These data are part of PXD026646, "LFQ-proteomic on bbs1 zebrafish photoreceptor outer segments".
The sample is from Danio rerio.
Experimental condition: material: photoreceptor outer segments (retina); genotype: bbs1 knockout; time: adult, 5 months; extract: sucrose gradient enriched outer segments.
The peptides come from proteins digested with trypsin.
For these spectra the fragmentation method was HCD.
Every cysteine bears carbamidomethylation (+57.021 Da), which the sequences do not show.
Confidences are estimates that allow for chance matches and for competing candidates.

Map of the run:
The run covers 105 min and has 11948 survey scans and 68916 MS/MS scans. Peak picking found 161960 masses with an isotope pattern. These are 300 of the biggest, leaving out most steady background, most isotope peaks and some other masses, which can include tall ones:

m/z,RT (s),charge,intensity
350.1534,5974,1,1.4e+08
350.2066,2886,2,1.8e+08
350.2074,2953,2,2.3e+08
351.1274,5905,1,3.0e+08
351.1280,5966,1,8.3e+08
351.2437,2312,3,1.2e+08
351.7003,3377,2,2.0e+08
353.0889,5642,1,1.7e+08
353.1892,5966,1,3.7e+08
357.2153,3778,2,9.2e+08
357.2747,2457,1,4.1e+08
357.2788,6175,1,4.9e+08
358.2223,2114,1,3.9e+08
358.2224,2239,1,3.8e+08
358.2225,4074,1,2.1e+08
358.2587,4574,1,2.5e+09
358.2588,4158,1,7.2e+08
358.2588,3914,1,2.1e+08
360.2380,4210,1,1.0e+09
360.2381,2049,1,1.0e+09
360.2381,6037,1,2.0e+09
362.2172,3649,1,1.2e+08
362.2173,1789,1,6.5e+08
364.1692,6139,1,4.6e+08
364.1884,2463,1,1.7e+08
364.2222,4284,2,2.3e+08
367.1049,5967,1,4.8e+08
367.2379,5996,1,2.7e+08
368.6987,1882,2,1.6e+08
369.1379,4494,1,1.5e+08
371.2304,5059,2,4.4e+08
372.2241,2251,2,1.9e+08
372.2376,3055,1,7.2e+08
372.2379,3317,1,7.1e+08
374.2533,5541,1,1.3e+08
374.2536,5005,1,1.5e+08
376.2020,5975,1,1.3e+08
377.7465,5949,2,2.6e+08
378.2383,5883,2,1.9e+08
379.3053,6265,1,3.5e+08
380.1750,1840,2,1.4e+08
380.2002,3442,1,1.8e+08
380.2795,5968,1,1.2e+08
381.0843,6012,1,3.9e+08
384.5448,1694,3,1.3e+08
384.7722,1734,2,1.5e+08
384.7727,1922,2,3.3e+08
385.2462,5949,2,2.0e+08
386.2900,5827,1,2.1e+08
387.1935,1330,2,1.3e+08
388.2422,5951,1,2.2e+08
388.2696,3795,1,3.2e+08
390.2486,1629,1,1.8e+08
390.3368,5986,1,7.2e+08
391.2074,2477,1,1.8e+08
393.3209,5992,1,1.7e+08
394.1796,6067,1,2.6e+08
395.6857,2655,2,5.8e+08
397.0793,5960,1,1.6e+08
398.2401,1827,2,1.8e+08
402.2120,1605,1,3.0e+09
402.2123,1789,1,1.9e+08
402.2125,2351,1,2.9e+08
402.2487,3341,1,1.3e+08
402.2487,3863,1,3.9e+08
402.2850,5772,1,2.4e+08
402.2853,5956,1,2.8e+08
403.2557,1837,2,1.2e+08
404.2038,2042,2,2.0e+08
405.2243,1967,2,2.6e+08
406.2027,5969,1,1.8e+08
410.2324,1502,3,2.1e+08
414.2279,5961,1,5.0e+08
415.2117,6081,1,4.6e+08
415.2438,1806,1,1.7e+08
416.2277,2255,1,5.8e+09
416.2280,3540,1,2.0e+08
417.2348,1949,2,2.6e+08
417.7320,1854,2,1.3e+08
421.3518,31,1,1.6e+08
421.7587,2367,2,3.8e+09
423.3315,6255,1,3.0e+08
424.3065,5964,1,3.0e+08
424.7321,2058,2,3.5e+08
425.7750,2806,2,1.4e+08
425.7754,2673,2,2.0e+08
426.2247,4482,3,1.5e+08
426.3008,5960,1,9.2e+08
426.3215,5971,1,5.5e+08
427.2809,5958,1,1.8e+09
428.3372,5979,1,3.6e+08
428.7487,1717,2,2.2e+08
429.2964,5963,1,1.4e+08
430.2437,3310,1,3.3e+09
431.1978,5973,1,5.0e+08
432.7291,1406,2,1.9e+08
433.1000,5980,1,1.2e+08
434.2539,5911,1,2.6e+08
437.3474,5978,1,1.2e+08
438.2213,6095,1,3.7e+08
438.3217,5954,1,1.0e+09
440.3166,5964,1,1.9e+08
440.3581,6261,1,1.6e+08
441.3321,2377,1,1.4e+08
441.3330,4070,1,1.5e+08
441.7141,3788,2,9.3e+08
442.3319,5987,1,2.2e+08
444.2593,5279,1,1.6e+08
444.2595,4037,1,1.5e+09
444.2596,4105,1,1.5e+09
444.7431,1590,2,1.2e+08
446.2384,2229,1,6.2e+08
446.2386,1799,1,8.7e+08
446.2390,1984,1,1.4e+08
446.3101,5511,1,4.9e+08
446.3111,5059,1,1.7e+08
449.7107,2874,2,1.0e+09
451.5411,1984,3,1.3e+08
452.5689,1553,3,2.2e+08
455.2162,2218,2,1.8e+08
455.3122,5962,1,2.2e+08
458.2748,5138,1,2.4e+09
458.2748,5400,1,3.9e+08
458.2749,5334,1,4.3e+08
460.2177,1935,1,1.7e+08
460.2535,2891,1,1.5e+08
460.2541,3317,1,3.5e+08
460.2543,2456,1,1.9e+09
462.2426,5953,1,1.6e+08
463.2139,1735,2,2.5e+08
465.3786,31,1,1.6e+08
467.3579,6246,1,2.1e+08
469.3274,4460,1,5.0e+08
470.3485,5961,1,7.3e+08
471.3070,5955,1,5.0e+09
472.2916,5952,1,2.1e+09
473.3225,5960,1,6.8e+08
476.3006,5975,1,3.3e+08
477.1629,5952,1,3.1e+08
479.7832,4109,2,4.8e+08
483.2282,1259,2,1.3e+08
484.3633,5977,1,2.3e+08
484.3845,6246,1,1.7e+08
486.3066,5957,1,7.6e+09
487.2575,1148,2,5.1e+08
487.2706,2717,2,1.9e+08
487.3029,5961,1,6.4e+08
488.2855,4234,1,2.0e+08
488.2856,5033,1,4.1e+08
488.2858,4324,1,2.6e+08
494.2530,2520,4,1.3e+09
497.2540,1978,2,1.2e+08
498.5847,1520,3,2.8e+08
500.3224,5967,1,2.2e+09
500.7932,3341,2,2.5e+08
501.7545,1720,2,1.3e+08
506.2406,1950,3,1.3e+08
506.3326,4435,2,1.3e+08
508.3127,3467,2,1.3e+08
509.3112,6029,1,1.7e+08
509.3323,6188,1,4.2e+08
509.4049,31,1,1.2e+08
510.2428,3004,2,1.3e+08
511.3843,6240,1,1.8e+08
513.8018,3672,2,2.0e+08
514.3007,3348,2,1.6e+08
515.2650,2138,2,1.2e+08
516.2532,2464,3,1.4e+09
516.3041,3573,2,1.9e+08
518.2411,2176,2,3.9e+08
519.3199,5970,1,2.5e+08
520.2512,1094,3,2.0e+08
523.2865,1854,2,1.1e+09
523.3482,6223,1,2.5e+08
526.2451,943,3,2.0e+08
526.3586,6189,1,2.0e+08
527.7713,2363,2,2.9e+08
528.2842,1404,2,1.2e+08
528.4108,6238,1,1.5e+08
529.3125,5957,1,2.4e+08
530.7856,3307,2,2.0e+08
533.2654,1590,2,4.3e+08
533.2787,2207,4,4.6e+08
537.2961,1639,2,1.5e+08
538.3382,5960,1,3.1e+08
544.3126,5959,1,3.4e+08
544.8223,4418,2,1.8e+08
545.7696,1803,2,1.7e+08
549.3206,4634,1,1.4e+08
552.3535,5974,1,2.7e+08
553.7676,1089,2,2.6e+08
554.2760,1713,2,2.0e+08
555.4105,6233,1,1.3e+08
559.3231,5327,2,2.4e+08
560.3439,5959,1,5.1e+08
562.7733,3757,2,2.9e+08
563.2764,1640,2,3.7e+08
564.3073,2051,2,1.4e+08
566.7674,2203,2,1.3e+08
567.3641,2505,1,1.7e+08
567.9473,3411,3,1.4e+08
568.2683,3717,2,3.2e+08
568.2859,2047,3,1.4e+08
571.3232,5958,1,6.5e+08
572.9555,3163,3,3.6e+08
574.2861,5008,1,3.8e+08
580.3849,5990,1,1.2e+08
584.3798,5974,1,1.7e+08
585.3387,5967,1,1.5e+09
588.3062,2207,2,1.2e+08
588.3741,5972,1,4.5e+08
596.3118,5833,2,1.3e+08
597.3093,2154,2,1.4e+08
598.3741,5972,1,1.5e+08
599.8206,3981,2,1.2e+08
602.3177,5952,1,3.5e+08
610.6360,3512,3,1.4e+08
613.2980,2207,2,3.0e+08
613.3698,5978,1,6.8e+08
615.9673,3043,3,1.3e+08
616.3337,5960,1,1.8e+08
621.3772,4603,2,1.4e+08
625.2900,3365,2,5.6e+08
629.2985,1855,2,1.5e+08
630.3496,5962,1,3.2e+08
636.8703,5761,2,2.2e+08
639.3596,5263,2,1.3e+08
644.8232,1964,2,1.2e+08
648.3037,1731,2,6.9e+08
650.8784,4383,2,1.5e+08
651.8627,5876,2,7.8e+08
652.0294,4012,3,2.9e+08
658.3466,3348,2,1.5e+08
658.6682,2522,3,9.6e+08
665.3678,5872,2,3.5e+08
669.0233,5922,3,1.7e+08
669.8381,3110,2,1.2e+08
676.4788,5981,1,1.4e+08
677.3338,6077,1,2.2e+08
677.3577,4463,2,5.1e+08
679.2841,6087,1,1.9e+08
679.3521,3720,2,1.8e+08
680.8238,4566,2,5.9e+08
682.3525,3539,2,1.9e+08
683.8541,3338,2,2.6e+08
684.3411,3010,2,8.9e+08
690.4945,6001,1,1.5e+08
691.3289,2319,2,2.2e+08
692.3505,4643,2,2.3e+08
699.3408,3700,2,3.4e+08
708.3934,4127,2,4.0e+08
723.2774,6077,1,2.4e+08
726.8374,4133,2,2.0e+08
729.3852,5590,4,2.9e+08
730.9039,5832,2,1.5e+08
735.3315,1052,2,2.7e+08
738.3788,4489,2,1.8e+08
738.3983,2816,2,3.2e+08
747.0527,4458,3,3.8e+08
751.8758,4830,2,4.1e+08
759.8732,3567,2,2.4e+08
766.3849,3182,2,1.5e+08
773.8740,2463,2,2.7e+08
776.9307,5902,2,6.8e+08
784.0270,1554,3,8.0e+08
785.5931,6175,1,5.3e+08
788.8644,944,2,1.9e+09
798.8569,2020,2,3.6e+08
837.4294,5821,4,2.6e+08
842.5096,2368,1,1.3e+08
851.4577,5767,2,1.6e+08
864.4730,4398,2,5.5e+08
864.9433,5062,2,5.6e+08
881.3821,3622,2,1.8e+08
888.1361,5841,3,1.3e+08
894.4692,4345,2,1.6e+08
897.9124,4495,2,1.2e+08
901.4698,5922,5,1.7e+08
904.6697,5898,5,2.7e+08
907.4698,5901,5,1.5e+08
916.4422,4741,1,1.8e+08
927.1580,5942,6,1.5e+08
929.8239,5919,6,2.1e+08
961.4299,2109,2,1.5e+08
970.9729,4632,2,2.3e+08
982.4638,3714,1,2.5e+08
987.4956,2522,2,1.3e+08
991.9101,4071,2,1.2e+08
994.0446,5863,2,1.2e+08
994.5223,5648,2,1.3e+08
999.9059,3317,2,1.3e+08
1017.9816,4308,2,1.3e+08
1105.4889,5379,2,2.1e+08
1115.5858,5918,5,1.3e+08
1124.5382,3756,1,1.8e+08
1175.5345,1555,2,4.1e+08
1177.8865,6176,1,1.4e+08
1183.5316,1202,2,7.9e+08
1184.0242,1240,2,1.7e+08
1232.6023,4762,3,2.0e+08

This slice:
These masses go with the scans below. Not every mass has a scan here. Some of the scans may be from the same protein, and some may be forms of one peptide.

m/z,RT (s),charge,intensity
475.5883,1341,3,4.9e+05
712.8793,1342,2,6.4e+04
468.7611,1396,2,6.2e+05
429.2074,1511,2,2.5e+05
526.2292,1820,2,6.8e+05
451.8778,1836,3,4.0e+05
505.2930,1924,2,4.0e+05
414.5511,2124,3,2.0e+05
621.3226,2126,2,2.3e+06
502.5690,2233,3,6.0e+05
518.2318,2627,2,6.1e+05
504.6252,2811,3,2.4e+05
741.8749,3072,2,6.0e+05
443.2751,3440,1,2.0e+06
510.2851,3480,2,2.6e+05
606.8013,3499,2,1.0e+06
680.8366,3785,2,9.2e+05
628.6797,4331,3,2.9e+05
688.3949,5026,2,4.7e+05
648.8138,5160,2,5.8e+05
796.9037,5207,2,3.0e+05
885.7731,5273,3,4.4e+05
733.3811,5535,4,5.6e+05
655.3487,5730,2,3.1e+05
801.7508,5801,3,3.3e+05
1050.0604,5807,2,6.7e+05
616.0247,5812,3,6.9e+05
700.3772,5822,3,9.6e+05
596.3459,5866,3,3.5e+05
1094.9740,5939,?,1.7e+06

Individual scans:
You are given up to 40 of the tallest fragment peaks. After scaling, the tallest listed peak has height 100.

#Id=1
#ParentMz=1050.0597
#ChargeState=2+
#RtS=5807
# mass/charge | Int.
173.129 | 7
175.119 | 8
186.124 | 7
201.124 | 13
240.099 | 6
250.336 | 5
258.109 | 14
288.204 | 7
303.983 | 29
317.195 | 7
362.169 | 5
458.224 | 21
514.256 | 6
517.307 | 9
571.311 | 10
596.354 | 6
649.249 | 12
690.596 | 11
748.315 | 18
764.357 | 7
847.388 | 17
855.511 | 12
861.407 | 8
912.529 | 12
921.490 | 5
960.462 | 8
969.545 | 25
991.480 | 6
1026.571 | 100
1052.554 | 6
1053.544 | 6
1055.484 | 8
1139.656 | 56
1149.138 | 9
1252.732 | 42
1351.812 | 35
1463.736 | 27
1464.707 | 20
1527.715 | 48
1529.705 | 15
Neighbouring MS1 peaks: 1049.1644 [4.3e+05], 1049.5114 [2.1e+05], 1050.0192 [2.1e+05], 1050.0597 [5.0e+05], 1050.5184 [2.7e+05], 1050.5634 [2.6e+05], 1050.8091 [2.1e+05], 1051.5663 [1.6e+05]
Ranked matches:
#1 FADEADVVIIGGGPAGLSAAIR	99%
Identified fragments: 1026.571 is y12; 1139.656 is y13; 1252.732 is y14; 1351.812 is y15; 969.545 is y11; 748.315 is b7; 847.388 is b8; 649.249 is b6; 855.511 is y9; 912.529 is y10; 517.307 is y5; 960.462 is b9; 175.119 is y1; 288.204 is y2
Probable second peptide in the scan: TVEQIPEFVSFEM(ox)IDAAR (2+), giving 201.124 is b2; 317.195 is y3; 458.224 is b4; 571.311 is b5; 1055.484 is y9; 1527.715 is y13

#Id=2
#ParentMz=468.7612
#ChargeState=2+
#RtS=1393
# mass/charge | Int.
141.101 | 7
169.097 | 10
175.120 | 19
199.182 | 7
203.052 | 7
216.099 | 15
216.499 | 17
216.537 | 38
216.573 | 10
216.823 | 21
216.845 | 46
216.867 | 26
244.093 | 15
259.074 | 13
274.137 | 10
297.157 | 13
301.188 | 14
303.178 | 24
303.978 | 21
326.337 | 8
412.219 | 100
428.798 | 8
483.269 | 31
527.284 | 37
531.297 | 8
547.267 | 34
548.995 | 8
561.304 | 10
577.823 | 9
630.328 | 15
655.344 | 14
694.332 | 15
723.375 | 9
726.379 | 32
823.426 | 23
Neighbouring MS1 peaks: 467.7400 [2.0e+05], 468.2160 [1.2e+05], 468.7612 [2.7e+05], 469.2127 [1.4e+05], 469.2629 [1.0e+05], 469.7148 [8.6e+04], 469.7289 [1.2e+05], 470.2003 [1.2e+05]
Ranked matches:
#1 IPAQPEGPK	99%
Identified fragments: 412.219 is y8++; 527.284 is y5; 726.379 is y7; 823.426 is y8; 301.188 is y3; 655.344 is y6; 297.157 is internal PAQ

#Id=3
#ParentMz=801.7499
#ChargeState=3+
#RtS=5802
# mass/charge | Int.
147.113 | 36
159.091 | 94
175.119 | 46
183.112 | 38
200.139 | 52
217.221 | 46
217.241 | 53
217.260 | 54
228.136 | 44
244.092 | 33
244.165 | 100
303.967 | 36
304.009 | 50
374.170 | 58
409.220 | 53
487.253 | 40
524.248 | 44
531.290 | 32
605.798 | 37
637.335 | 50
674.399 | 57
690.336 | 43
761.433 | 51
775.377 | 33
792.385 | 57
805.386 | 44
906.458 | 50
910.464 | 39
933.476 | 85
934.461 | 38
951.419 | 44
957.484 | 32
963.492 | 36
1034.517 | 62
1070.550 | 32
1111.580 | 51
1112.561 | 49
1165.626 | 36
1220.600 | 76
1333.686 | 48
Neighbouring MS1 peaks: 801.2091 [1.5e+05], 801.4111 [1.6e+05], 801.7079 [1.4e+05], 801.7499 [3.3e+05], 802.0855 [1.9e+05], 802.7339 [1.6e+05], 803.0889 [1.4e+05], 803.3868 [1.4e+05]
Ranked matches:
#1 QVDLQPEFIIWTGDSPPHVPK	99%
Identified fragments: 244.165 is y2; 159.091 is imm. W; 933.476 is y9; 1220.600 is y11; 1034.517 is y10; 374.170 is internal PEF; 674.399 is y6; 792.385 is b7-H2O; 200.139 is a2; 761.433 is y7; 1333.686 is y12; 228.136 is b2; 487.253 is internal PEFI; 910.464 is y16++; 147.113 is y1; 1165.626 is b10-H2O; 1070.550 is b9

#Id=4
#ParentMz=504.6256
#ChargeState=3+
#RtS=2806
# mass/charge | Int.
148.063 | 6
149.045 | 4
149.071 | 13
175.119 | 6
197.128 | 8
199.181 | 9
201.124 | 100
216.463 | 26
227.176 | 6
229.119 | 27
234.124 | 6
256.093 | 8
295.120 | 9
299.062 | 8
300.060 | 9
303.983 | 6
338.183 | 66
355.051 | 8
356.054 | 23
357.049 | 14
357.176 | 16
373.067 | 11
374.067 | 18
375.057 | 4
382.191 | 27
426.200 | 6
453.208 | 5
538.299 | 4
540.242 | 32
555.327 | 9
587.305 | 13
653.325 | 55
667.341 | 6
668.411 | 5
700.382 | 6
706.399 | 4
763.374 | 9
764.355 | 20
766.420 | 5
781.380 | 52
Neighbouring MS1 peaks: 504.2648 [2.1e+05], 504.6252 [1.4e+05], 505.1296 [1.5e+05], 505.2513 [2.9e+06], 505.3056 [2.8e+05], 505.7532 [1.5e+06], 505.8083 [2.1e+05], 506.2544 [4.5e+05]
Ranked matches: unidentified

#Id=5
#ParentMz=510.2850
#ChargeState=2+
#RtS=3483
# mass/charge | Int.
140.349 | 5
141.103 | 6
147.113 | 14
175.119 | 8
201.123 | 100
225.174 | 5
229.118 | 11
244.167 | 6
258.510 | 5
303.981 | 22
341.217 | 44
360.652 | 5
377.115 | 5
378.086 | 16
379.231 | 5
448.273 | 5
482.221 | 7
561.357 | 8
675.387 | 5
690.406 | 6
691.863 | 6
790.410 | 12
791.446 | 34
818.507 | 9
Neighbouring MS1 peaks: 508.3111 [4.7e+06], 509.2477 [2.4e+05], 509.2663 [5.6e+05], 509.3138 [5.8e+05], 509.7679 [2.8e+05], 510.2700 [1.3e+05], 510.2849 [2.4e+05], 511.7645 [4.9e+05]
Ranked matches:
#1 DLTEISTLK	99%
Identified fragments: 201.123 is a2; 791.446 is y7; 147.113 is y1; 229.118 is b2; 561.357 is y5; 690.406 is y6; 448.273 is y4

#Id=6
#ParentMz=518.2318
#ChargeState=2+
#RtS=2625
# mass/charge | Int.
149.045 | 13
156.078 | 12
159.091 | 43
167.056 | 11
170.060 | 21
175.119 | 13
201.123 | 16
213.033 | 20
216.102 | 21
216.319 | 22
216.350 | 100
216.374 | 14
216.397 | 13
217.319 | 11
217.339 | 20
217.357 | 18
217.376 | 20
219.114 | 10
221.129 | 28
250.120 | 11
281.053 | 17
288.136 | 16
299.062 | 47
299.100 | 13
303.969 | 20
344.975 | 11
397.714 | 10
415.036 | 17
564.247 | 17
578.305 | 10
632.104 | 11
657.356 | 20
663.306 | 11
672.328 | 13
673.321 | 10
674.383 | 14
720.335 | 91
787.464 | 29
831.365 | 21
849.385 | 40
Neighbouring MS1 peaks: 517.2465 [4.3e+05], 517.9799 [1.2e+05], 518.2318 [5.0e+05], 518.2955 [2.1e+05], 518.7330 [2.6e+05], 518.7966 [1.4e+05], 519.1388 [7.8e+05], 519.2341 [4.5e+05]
Ranked matches:
#1 WEGVEMER	99%
Identified fragments: 720.335 is y6; 159.091 is imm. W; 849.385 is y7; 831.365 is y7-H2O; 564.247 is y4; 288.136 is a2; 175.119 is y1; 663.306 is y5

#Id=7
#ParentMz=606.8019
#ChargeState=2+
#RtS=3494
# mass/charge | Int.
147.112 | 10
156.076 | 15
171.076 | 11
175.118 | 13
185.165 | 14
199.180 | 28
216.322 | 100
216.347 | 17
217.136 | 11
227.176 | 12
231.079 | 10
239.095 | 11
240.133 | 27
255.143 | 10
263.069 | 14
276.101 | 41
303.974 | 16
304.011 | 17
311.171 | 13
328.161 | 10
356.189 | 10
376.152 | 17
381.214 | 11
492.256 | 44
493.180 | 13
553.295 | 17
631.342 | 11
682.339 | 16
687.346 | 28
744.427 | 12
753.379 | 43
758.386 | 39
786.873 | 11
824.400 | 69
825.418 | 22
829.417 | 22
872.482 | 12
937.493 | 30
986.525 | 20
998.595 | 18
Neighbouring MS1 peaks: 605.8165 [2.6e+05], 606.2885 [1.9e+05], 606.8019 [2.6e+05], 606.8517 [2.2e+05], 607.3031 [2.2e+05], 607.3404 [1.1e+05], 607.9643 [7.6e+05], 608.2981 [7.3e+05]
Ranked matches:
#1 SGMLAAETAFSK	99%
Identified fragments: 824.400 is y8; 753.379 is y7; 276.101 is b3; 937.493 is y9; 553.295 is y5; 682.339 is y6; 381.214 is y3; 147.112 is y1

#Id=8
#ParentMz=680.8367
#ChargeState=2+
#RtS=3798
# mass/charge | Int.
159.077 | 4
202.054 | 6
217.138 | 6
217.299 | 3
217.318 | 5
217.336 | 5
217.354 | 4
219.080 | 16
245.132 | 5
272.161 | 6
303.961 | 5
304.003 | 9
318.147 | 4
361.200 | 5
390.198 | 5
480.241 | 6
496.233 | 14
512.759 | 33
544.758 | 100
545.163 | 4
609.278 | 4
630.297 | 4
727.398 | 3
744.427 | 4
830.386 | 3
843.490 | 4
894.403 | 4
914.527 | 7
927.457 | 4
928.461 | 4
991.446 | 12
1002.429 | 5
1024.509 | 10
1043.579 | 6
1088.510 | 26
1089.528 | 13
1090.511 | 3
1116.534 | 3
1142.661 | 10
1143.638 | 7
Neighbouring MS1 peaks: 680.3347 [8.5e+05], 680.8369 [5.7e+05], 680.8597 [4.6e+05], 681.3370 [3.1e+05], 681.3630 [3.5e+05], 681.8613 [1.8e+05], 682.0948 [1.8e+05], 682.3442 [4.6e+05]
Ranked matches: no reliable match

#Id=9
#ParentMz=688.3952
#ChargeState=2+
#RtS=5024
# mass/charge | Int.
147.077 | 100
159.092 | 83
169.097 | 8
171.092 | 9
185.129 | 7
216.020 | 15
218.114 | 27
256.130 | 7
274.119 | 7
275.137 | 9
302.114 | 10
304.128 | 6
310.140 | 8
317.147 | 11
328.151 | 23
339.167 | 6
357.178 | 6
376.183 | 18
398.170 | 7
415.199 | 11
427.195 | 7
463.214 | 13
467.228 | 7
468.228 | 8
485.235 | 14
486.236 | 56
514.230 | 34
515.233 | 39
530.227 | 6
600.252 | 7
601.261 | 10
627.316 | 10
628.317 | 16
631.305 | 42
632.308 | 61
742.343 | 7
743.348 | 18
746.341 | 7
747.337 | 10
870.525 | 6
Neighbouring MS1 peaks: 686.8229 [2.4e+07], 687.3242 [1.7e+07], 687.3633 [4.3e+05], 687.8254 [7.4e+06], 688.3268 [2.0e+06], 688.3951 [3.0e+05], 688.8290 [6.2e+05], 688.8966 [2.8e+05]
Ranked matches:
#1 GTYLASEAPLLLK	60%
#2 another sequence or form	40%
Identified fragments: 870.525 is y8; 304.128 is b3-H2O

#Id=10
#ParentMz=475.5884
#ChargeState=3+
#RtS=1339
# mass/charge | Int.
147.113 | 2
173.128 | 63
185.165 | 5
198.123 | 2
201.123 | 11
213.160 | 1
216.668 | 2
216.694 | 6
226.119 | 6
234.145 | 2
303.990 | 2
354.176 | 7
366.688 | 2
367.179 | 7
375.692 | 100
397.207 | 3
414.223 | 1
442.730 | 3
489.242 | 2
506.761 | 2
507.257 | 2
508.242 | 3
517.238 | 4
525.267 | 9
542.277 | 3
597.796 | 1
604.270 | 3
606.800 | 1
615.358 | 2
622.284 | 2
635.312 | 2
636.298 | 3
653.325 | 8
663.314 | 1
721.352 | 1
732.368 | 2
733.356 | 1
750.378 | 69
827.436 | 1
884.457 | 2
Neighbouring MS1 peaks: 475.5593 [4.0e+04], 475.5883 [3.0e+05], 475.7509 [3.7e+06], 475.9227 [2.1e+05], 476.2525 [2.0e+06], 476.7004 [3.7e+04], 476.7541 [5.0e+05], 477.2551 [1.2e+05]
Ranked matches:
#1 VLEAGAGPDSRPQK	90%
Identified fragments: 185.165 is a2; 442.730 is y8++; 542.277 is y11++; 147.113 is y1; 884.457 is y8; 506.761 is y10++; 615.358 is y5; 597.796 is y12-H2O++; 213.160 is b2; 827.436 is y7; 606.800 is y12++; 414.223 is y7++
Probable second peptide in the scan: SIPQQYSK (2+), giving 201.123 is b2; 234.145 is y2; 397.207 is y3; 525.267 is y4; 653.325 is y5; 750.378 is y6

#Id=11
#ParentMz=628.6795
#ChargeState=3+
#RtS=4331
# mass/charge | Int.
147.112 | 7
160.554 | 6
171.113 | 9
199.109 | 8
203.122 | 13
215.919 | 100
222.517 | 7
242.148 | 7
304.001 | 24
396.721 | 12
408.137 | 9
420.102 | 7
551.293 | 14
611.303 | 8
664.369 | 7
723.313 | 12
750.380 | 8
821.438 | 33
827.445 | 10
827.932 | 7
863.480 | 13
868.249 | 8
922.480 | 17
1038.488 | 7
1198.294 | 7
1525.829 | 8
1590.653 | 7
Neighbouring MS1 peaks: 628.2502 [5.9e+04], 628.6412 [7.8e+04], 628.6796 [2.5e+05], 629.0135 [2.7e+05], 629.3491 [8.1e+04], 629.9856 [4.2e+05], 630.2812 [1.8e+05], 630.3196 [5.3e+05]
Ranked matches:
#1 LHQTALQAVTPITSFEK	99%
Identified fragments: 821.438 is y7; 922.480 is y8; 551.293 is b5; 863.480 is b8; 396.721 is b7++; 611.303 is y5; 147.112 is y1; 664.369 is b6

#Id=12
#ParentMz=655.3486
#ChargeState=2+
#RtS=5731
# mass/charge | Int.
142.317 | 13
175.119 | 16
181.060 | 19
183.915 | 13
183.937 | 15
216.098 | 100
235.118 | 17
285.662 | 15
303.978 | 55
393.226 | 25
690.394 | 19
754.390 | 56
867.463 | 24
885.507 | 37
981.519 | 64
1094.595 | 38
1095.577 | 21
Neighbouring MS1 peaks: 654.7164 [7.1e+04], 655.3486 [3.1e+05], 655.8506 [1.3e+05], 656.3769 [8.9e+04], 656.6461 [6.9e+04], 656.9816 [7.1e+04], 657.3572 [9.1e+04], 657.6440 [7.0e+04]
Ranked matches:
#1 SQINLVFDFAR	99%
Identified fragments: 216.098 is b2; 981.519 is y8; 754.390 is y6; 1094.595 is y9; 393.226 is y3; 867.463 is y7; 175.119 is y1

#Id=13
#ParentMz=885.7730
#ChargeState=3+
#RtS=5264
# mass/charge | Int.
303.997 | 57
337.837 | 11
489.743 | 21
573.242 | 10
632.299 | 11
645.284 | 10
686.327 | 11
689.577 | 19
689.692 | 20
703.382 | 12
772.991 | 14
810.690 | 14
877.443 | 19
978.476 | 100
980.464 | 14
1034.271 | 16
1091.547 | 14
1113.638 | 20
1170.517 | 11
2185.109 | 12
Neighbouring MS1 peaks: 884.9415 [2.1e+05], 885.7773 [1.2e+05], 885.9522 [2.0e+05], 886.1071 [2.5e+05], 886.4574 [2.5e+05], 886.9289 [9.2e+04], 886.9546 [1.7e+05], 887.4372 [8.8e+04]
Ranked matches:
#1 ITDENLQSQTTGLYIPEYEEALK	60%
#2 another sequence or form	40%
Identified fragments: 978.476 is y8; 489.743 is y8++; 1091.547 is y9; 686.327 is b6; 573.242 is b5

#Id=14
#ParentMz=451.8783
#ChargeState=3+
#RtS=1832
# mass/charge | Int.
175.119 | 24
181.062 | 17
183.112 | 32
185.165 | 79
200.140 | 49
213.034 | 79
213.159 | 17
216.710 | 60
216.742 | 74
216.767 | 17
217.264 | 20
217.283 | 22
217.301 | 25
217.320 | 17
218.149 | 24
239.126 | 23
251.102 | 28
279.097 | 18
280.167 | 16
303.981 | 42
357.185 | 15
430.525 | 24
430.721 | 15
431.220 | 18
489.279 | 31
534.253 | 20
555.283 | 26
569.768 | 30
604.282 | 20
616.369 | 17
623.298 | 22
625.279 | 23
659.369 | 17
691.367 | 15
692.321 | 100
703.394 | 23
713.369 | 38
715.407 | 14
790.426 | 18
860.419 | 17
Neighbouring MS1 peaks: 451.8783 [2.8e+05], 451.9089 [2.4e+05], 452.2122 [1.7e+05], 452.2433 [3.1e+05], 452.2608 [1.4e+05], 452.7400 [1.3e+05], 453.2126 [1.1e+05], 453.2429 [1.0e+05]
Ranked matches:
#1 SQDYFSHNTVR	80%
#2 another sequence or form	20%
Identified fragments: 713.369 is y6; 489.279 is y4; 569.768 is y9++; 175.119 is y1; 625.279 is y10-NH3++; 430.721 is y7++; 357.185 is y6++

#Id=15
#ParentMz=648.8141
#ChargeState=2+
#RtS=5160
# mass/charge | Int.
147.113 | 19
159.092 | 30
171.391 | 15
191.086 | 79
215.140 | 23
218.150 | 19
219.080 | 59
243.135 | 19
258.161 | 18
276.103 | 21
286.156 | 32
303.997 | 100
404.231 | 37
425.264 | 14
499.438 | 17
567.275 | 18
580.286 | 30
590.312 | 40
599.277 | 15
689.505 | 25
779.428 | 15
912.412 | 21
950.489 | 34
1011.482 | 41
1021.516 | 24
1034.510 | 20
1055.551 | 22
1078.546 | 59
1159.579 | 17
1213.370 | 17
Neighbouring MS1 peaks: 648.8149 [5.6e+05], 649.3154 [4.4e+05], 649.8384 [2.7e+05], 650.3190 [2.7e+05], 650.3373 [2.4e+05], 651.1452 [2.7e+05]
Ranked matches:
#1 M(ox)AGAFNVWWAK	99%
Identified fragments: 191.086 is a2; 1078.546 is y9; 219.080 is b2; 590.312 is y4; 404.231 is y3; 950.489 is y7; 286.156 is internal VW; 159.092 is imm. W; 1021.516 is y8; 276.103 is b3; 218.150 is y2; 147.113 is y1; 258.161 is internal VW-CO

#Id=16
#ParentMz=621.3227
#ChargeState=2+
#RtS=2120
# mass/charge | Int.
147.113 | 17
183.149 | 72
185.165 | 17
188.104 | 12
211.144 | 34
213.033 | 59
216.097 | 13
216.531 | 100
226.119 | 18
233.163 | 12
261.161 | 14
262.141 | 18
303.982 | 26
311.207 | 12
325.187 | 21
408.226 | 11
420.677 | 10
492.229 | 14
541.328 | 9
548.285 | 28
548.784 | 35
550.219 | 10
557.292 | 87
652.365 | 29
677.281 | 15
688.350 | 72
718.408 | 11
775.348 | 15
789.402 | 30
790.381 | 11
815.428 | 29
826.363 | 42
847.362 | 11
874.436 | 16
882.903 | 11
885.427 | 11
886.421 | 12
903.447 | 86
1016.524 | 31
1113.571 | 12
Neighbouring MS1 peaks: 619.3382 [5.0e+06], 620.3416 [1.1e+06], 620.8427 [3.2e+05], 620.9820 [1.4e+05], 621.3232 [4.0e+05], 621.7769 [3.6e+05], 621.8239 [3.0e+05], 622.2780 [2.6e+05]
Ranked matches:
#1 GAPLNTPVTEDK	99%
Identified fragments: 557.292 is y10++; 903.447 is y8; 688.350 is y6; 183.149 is internal PL-CO; 548.784 is y10-NH3++; 211.144 is internal PL; 1016.524 is y9; 789.402 is y7; 548.285 is y10-H2O++; 325.187 is internal PLN; 226.119 is b3; 262.141 is y2; 147.113 is y1; 492.229 is y4; 216.097 is internal NT; 886.421 is y8-NH3; 188.104 is internal NT-CO; 1113.571 is y10; 885.427 is y8-H2O

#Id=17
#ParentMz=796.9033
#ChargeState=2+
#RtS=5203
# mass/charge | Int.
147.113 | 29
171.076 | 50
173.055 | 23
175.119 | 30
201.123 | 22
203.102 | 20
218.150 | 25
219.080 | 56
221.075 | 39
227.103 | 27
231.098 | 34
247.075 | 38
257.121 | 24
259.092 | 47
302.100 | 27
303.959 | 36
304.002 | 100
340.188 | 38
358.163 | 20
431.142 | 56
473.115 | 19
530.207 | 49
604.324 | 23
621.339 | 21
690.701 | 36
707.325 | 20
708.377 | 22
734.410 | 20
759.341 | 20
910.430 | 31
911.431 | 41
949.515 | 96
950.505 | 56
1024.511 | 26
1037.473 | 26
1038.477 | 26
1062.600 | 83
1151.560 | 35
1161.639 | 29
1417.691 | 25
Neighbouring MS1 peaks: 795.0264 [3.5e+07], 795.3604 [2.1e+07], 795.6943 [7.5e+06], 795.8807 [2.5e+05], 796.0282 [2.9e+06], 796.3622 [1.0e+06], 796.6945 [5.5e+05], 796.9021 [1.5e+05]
Ranked matches:
#1 GDEEVINTLQQFAK with an M+1 precursor	99%
Identified fragments: 949.515 is y8; 1062.600 is y9; 431.142 is b4; 530.207 is b5; 147.113 is y1; 302.100 is b3; 218.150 is y2; 173.055 is b2; 201.123 is y2-NH3; 621.339 is y5; 358.163 is internal EEV; 734.410 is y6

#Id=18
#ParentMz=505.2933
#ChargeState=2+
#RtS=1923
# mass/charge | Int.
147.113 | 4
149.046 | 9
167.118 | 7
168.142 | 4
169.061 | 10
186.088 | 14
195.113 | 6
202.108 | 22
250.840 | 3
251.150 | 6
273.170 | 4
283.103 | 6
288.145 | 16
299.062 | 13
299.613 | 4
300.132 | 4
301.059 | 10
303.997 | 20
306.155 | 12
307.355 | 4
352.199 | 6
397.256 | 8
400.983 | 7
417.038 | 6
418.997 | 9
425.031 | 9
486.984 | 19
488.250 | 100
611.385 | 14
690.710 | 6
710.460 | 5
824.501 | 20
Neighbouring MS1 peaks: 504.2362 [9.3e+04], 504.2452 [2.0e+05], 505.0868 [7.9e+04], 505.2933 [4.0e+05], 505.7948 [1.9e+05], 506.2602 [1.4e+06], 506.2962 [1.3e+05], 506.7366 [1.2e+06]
Ranked matches:
#1 GQNVTIHLK	99%
Identified fragments: 824.501 is y7; 611.385 is y5; 186.088 is b2; 169.061 is b2-NH3; 397.256 is y3; 352.199 is internal TIH; 283.103 is b3-NH3; 710.460 is y6; 147.113 is y1; 300.132 is b3

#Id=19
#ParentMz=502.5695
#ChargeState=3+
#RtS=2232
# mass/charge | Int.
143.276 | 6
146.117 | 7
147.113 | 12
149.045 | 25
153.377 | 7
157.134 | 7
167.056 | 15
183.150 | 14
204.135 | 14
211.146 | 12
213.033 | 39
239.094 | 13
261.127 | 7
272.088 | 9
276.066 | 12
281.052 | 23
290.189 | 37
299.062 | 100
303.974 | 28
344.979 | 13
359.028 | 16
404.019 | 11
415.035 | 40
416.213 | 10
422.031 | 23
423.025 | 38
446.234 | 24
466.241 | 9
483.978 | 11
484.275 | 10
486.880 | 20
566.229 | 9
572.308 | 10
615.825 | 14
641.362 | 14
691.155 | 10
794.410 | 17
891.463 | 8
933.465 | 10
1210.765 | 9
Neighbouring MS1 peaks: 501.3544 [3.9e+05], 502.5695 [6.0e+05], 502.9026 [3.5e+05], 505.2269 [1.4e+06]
Ranked matches:
#1 DCSPIEYPKPDGK	90%
Identified fragments: 615.825 is y11++; 204.135 is y2; 641.362 is y6; 276.066 is b2; 147.113 is y1; 572.308 is y10++; 933.465 is y8; 416.213 is y4

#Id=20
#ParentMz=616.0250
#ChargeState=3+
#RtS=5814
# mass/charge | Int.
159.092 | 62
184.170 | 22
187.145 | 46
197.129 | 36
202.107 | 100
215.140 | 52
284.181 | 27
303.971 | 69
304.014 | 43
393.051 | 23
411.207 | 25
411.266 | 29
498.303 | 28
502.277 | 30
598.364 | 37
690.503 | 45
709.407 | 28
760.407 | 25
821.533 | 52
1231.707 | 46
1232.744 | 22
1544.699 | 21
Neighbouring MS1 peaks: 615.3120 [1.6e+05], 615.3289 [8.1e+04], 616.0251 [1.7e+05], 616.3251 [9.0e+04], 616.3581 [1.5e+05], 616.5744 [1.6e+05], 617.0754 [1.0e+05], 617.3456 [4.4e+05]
Ranked matches:
#1 LTLTWPAQNPLITLHK	90%
Identified fragments: 159.092 is imm. W; 215.140 is b2; 821.533 is y7; 187.145 is a2; 1231.707 is y11; 197.129 is b2-H2O; 411.266 is y7++; 709.407 is y12++; 498.303 is y4

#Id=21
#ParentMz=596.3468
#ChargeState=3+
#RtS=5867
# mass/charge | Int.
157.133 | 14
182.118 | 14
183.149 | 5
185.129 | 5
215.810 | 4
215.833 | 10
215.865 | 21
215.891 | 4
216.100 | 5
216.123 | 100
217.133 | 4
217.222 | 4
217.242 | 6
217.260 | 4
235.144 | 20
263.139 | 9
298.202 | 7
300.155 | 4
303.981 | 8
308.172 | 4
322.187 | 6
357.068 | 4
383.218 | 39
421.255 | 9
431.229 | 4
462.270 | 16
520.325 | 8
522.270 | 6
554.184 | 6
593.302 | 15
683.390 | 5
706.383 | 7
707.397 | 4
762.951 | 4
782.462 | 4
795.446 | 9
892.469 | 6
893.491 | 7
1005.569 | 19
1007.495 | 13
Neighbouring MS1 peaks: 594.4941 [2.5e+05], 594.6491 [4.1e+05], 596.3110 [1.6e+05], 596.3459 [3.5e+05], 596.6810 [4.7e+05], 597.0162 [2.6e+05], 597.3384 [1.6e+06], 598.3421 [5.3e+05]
Ranked matches:
#1 VYVIAHVPIGYLPFAK	90%
Identified fragments: 235.144 is a2; 1005.569 is y9; 462.270 is y4; 263.139 is b2; 795.446 is y7; 683.390 is b6; 762.951 is y14++; 782.462 is b7
Probable second peptide in the scan: AIDWLAFAER (2+), giving 185.129 is b2; 300.155 is b3; 522.270 is y4; 593.302 is y5; 892.469 is y7; 1007.495 is y8

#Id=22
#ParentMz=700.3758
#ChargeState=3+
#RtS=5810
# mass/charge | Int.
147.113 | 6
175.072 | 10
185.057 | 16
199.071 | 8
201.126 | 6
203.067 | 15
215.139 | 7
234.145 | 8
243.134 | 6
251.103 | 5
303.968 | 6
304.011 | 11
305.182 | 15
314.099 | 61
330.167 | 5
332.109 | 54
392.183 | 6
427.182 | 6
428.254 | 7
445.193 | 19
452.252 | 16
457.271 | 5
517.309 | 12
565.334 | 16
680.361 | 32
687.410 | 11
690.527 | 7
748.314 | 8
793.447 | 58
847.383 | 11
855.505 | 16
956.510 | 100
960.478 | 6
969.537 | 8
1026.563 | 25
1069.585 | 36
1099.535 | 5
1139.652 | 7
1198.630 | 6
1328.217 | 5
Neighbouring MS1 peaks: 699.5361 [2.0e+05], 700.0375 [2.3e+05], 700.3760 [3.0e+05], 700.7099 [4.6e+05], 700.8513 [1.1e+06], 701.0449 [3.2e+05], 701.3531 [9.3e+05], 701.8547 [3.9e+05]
The same neutral mass as scan 1, in a different charge state and at about the same time. Shared peaks include scan 1's b7, b8, b9, y5, y9, y11, y12 and y13.
Ranked matches:
#1 FADEADVVIIGGGPAGLSAAIR	90%
Identified fragments: 1026.563 is y12; 855.505 is y9; 517.309 is y5; 687.410 is y7; 847.383 is b8; 748.314 is b7; 969.537 is y11; 1139.652 is y13; 428.254 is y9++; 960.478 is b9
Probable second peptide in the scan: DSELYLDLFASK (2+), giving 147.113 is y1; 203.067 is b2; 234.145 is y2; 305.182 is y3; 332.109 is b3; 445.193 is b4; 452.252 is y4; 565.334 is y5; 680.361 is y6; 793.447 is y7; 956.510 is y8; 1069.585 is y9; 1198.630 is y10

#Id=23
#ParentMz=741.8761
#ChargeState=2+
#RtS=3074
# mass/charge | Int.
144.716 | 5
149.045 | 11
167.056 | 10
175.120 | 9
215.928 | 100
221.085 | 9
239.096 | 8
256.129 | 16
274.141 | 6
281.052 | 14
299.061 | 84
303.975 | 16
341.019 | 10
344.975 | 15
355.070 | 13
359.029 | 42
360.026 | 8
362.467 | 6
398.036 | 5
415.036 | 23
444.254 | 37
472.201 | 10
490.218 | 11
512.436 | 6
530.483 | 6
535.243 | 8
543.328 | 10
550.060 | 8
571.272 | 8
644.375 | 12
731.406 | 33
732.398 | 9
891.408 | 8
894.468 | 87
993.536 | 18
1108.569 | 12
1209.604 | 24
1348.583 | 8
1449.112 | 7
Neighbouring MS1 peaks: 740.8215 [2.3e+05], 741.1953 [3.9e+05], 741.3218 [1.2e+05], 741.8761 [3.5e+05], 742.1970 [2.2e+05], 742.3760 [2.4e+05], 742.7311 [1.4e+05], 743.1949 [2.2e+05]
Ranked matches:
#1 SSVTDVYSTVPTAR	99%
Identified fragments: 894.468 is y8; 444.254 is y4; 731.406 is y7; 1209.604 is y11; 993.536 is y9; 256.129 is b3-H2O; 1108.569 is y10; 644.375 is y6; 490.218 is b5; 543.328 is y5; 472.201 is b5-H2O; 175.120 is y1; 571.272 is b6-H2O; 274.141 is b3

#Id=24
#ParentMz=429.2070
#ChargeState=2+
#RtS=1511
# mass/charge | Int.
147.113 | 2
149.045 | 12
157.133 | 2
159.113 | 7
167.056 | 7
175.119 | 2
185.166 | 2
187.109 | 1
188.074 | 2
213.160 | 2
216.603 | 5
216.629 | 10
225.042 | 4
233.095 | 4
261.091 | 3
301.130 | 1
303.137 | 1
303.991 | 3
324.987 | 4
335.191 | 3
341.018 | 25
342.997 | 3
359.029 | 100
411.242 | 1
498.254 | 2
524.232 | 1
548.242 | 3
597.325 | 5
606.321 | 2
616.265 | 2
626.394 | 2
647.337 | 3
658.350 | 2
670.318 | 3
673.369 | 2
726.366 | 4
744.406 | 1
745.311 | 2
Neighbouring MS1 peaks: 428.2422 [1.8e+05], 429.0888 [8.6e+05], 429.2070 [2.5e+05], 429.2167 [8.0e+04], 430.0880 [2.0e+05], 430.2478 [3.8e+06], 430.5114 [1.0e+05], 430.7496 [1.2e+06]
Ranked matches:
#1 MEVYSTK	90%
Identified fragments: 597.325 is y5; 726.366 is y6; 233.095 is a2; 261.091 is b2; 335.191 is y3; 147.113 is y1; 498.254 is y4

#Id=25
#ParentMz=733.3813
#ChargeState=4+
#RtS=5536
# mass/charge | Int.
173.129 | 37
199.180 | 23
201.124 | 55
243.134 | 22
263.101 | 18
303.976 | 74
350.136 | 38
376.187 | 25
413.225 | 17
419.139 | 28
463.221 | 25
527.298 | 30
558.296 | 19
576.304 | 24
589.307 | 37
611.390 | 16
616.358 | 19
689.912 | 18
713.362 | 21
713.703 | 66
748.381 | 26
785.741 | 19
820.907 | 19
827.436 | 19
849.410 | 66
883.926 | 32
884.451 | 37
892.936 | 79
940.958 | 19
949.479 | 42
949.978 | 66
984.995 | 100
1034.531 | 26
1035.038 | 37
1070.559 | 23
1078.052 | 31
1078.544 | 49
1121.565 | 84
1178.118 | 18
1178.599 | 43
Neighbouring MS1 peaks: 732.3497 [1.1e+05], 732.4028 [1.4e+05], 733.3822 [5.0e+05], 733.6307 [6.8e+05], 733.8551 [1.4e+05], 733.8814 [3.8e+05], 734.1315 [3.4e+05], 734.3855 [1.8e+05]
Ranked matches:
#1 ISFDLLSSVALSGTNHEHDQPAHLTLK	99%
Identified fragments: 984.995 is y18++; 1121.565 is y21++; 892.936 is y16++; 849.410 is y15++; 949.978 is y17++ isotope; 201.124 is b2; 1078.544 is y20++ isotope; 949.479 is y17++; 350.136 is internal SFD; 173.129 is a2; 1035.038 is y19++ isotope; 883.926 is y16-H2O++; 1078.052 is y20++; 1034.531 is y19++; 376.187 is internal FDL; 463.221 is b4; 576.304 is b5; 713.362 is y12++; 785.741 is y22+++; 820.907 is y14++; 940.958 is y17-NH3++; 558.296 is b5-H2O; 1178.118 is y22++; 263.101 is internal FD; 611.390 is y5

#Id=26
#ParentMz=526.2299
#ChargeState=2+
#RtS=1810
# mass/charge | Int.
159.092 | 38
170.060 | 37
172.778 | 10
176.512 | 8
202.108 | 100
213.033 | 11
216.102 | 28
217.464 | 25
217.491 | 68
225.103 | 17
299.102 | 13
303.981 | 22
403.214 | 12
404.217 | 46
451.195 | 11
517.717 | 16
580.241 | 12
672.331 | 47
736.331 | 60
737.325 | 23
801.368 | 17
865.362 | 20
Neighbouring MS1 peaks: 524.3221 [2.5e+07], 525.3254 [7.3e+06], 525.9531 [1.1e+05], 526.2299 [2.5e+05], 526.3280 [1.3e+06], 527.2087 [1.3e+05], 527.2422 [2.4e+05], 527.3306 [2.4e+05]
Compared with scan 6, this peptide measures about 16.00 Da heavier. Moved by the same mass: that scan's y4 to 580.241, y6 to 736.331, y7 to 865.362.
Ranked matches:
#1 WEGVEM(ox)ER	99%
Identified fragments: 736.331 is y6; 672.331 is y6-CH4SO; 159.092 is imm. W; 865.362 is y7; 517.717 is prec-NH3++; 580.241 is y4; 451.195 is y3

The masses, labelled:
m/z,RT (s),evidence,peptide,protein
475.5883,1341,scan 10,VLEAGAGPDSRPQK,fkbp8
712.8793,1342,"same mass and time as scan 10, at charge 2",VLEAGAGPDSRPQK,fkbp8
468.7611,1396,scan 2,IPAQPEGPK,gorasp1a
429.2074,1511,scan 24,MEVYSTK,gorasp1a
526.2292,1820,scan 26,WEGVEM(ox)ER,etfdh
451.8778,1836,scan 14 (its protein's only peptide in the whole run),SQDYFSHNTVR (uncertain),"ppp3cb, if the peptide is right (rests on one peptide)"
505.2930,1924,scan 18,GQNVTIHLK,fkbp8
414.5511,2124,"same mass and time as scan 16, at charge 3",GAPLNTPVTEDK,etfdh
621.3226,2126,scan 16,GAPLNTPVTEDK,etfdh
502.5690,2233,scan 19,DCSPIEYPKPDGK,etfdh
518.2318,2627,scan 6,WEGVEMER,etfdh
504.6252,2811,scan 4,unassigned,-
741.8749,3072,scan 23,SSVTDVYSTVPTAR,tmpob
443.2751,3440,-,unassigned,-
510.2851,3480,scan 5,DLTEISTLK,appl2
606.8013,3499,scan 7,SGMLAAETAFSK,etfdh
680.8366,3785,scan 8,unassigned,-
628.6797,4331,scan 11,LHQTALQAVTPITSFEK,appl2
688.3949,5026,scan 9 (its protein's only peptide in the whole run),GTYLASEAPLLLK (uncertain),"mrpl24, if the peptide is right (rests on one peptide)"
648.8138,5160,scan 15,M(ox)AGAFNVWWAK,atp5mj
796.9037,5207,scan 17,GDEEVINTLQQFAK with an M+1 precursor,appl2
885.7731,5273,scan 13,ITDENLQSQTTGLYIPEYEEALK (uncertain),"etfdh, if the peptide is right"
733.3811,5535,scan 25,ISFDLLSSVALSGTNHEHDQPAHLTLK,etfdh
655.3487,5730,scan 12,SQINLVFDFAR,Protein tyrosine phosphatase domain-containing protein 1 (A0A8M1PAB8)
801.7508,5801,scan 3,QVDLQPEFIIWTGDSPPHVPK,smpdl3a
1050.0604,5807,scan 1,FADEADVVIIGGGPAGLSAAIR,etfdh
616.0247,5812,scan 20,LTLTWPAQNPLITLHK,Protein tyrosine phosphatase domain-containing protein 1 (A0A8M1PAB8)
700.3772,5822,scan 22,FADEADVVIIGGGPAGLSAAIR,etfdh
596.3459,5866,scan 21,VYVIAHVPIGYLPFAK,smpdl3a
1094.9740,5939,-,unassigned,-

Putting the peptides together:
- Scans 1, 6, 7, 16, 19, 22, 25 and 26: 6 peptides of Electron transfer flavoprotein-ubiquinone oxidoreductase (etfdh, Q66I16). These scans cover residues 57-86, 135-146, 406-417 and 501-540 of its 617 residues. Scan 13 may belong here too.
- Scans 2 and 24: 2 peptides of Golgi reassembly-stacking protein 1a isoform X1 (gorasp1a, A0A8M2BIG8). These scans cover residues 70-76 and 203-211 of its 461 residues.
- Scans 3 and 21: 2 peptides of Acid sphingomyelinase-like phosphodiesterase (smpdl3a, A0A8M2BHJ3). These scans cover residues 93-113 and 241-256 of its 444 residues.
- Scans 5, 11 and 17: 3 peptides of DCC-interacting protein 13-beta (appl2, B2XCM0). These scans cover residues 79-92, 123-131 and 389-405 of its 662 residues.
- Scans 10 and 18: 2 peptides of peptidylprolyl isomerase (fkbp8, Q6P3J6). These scans cover residues 98-120 of its 406 residues.
- Scans 12 and 20: 2 peptides of Protein tyrosine phosphatase domain-containing protein 1 (zgc:77752, A0A8M1PAB8). These scans cover residues 207-217 and 536-551 of its 626 residues.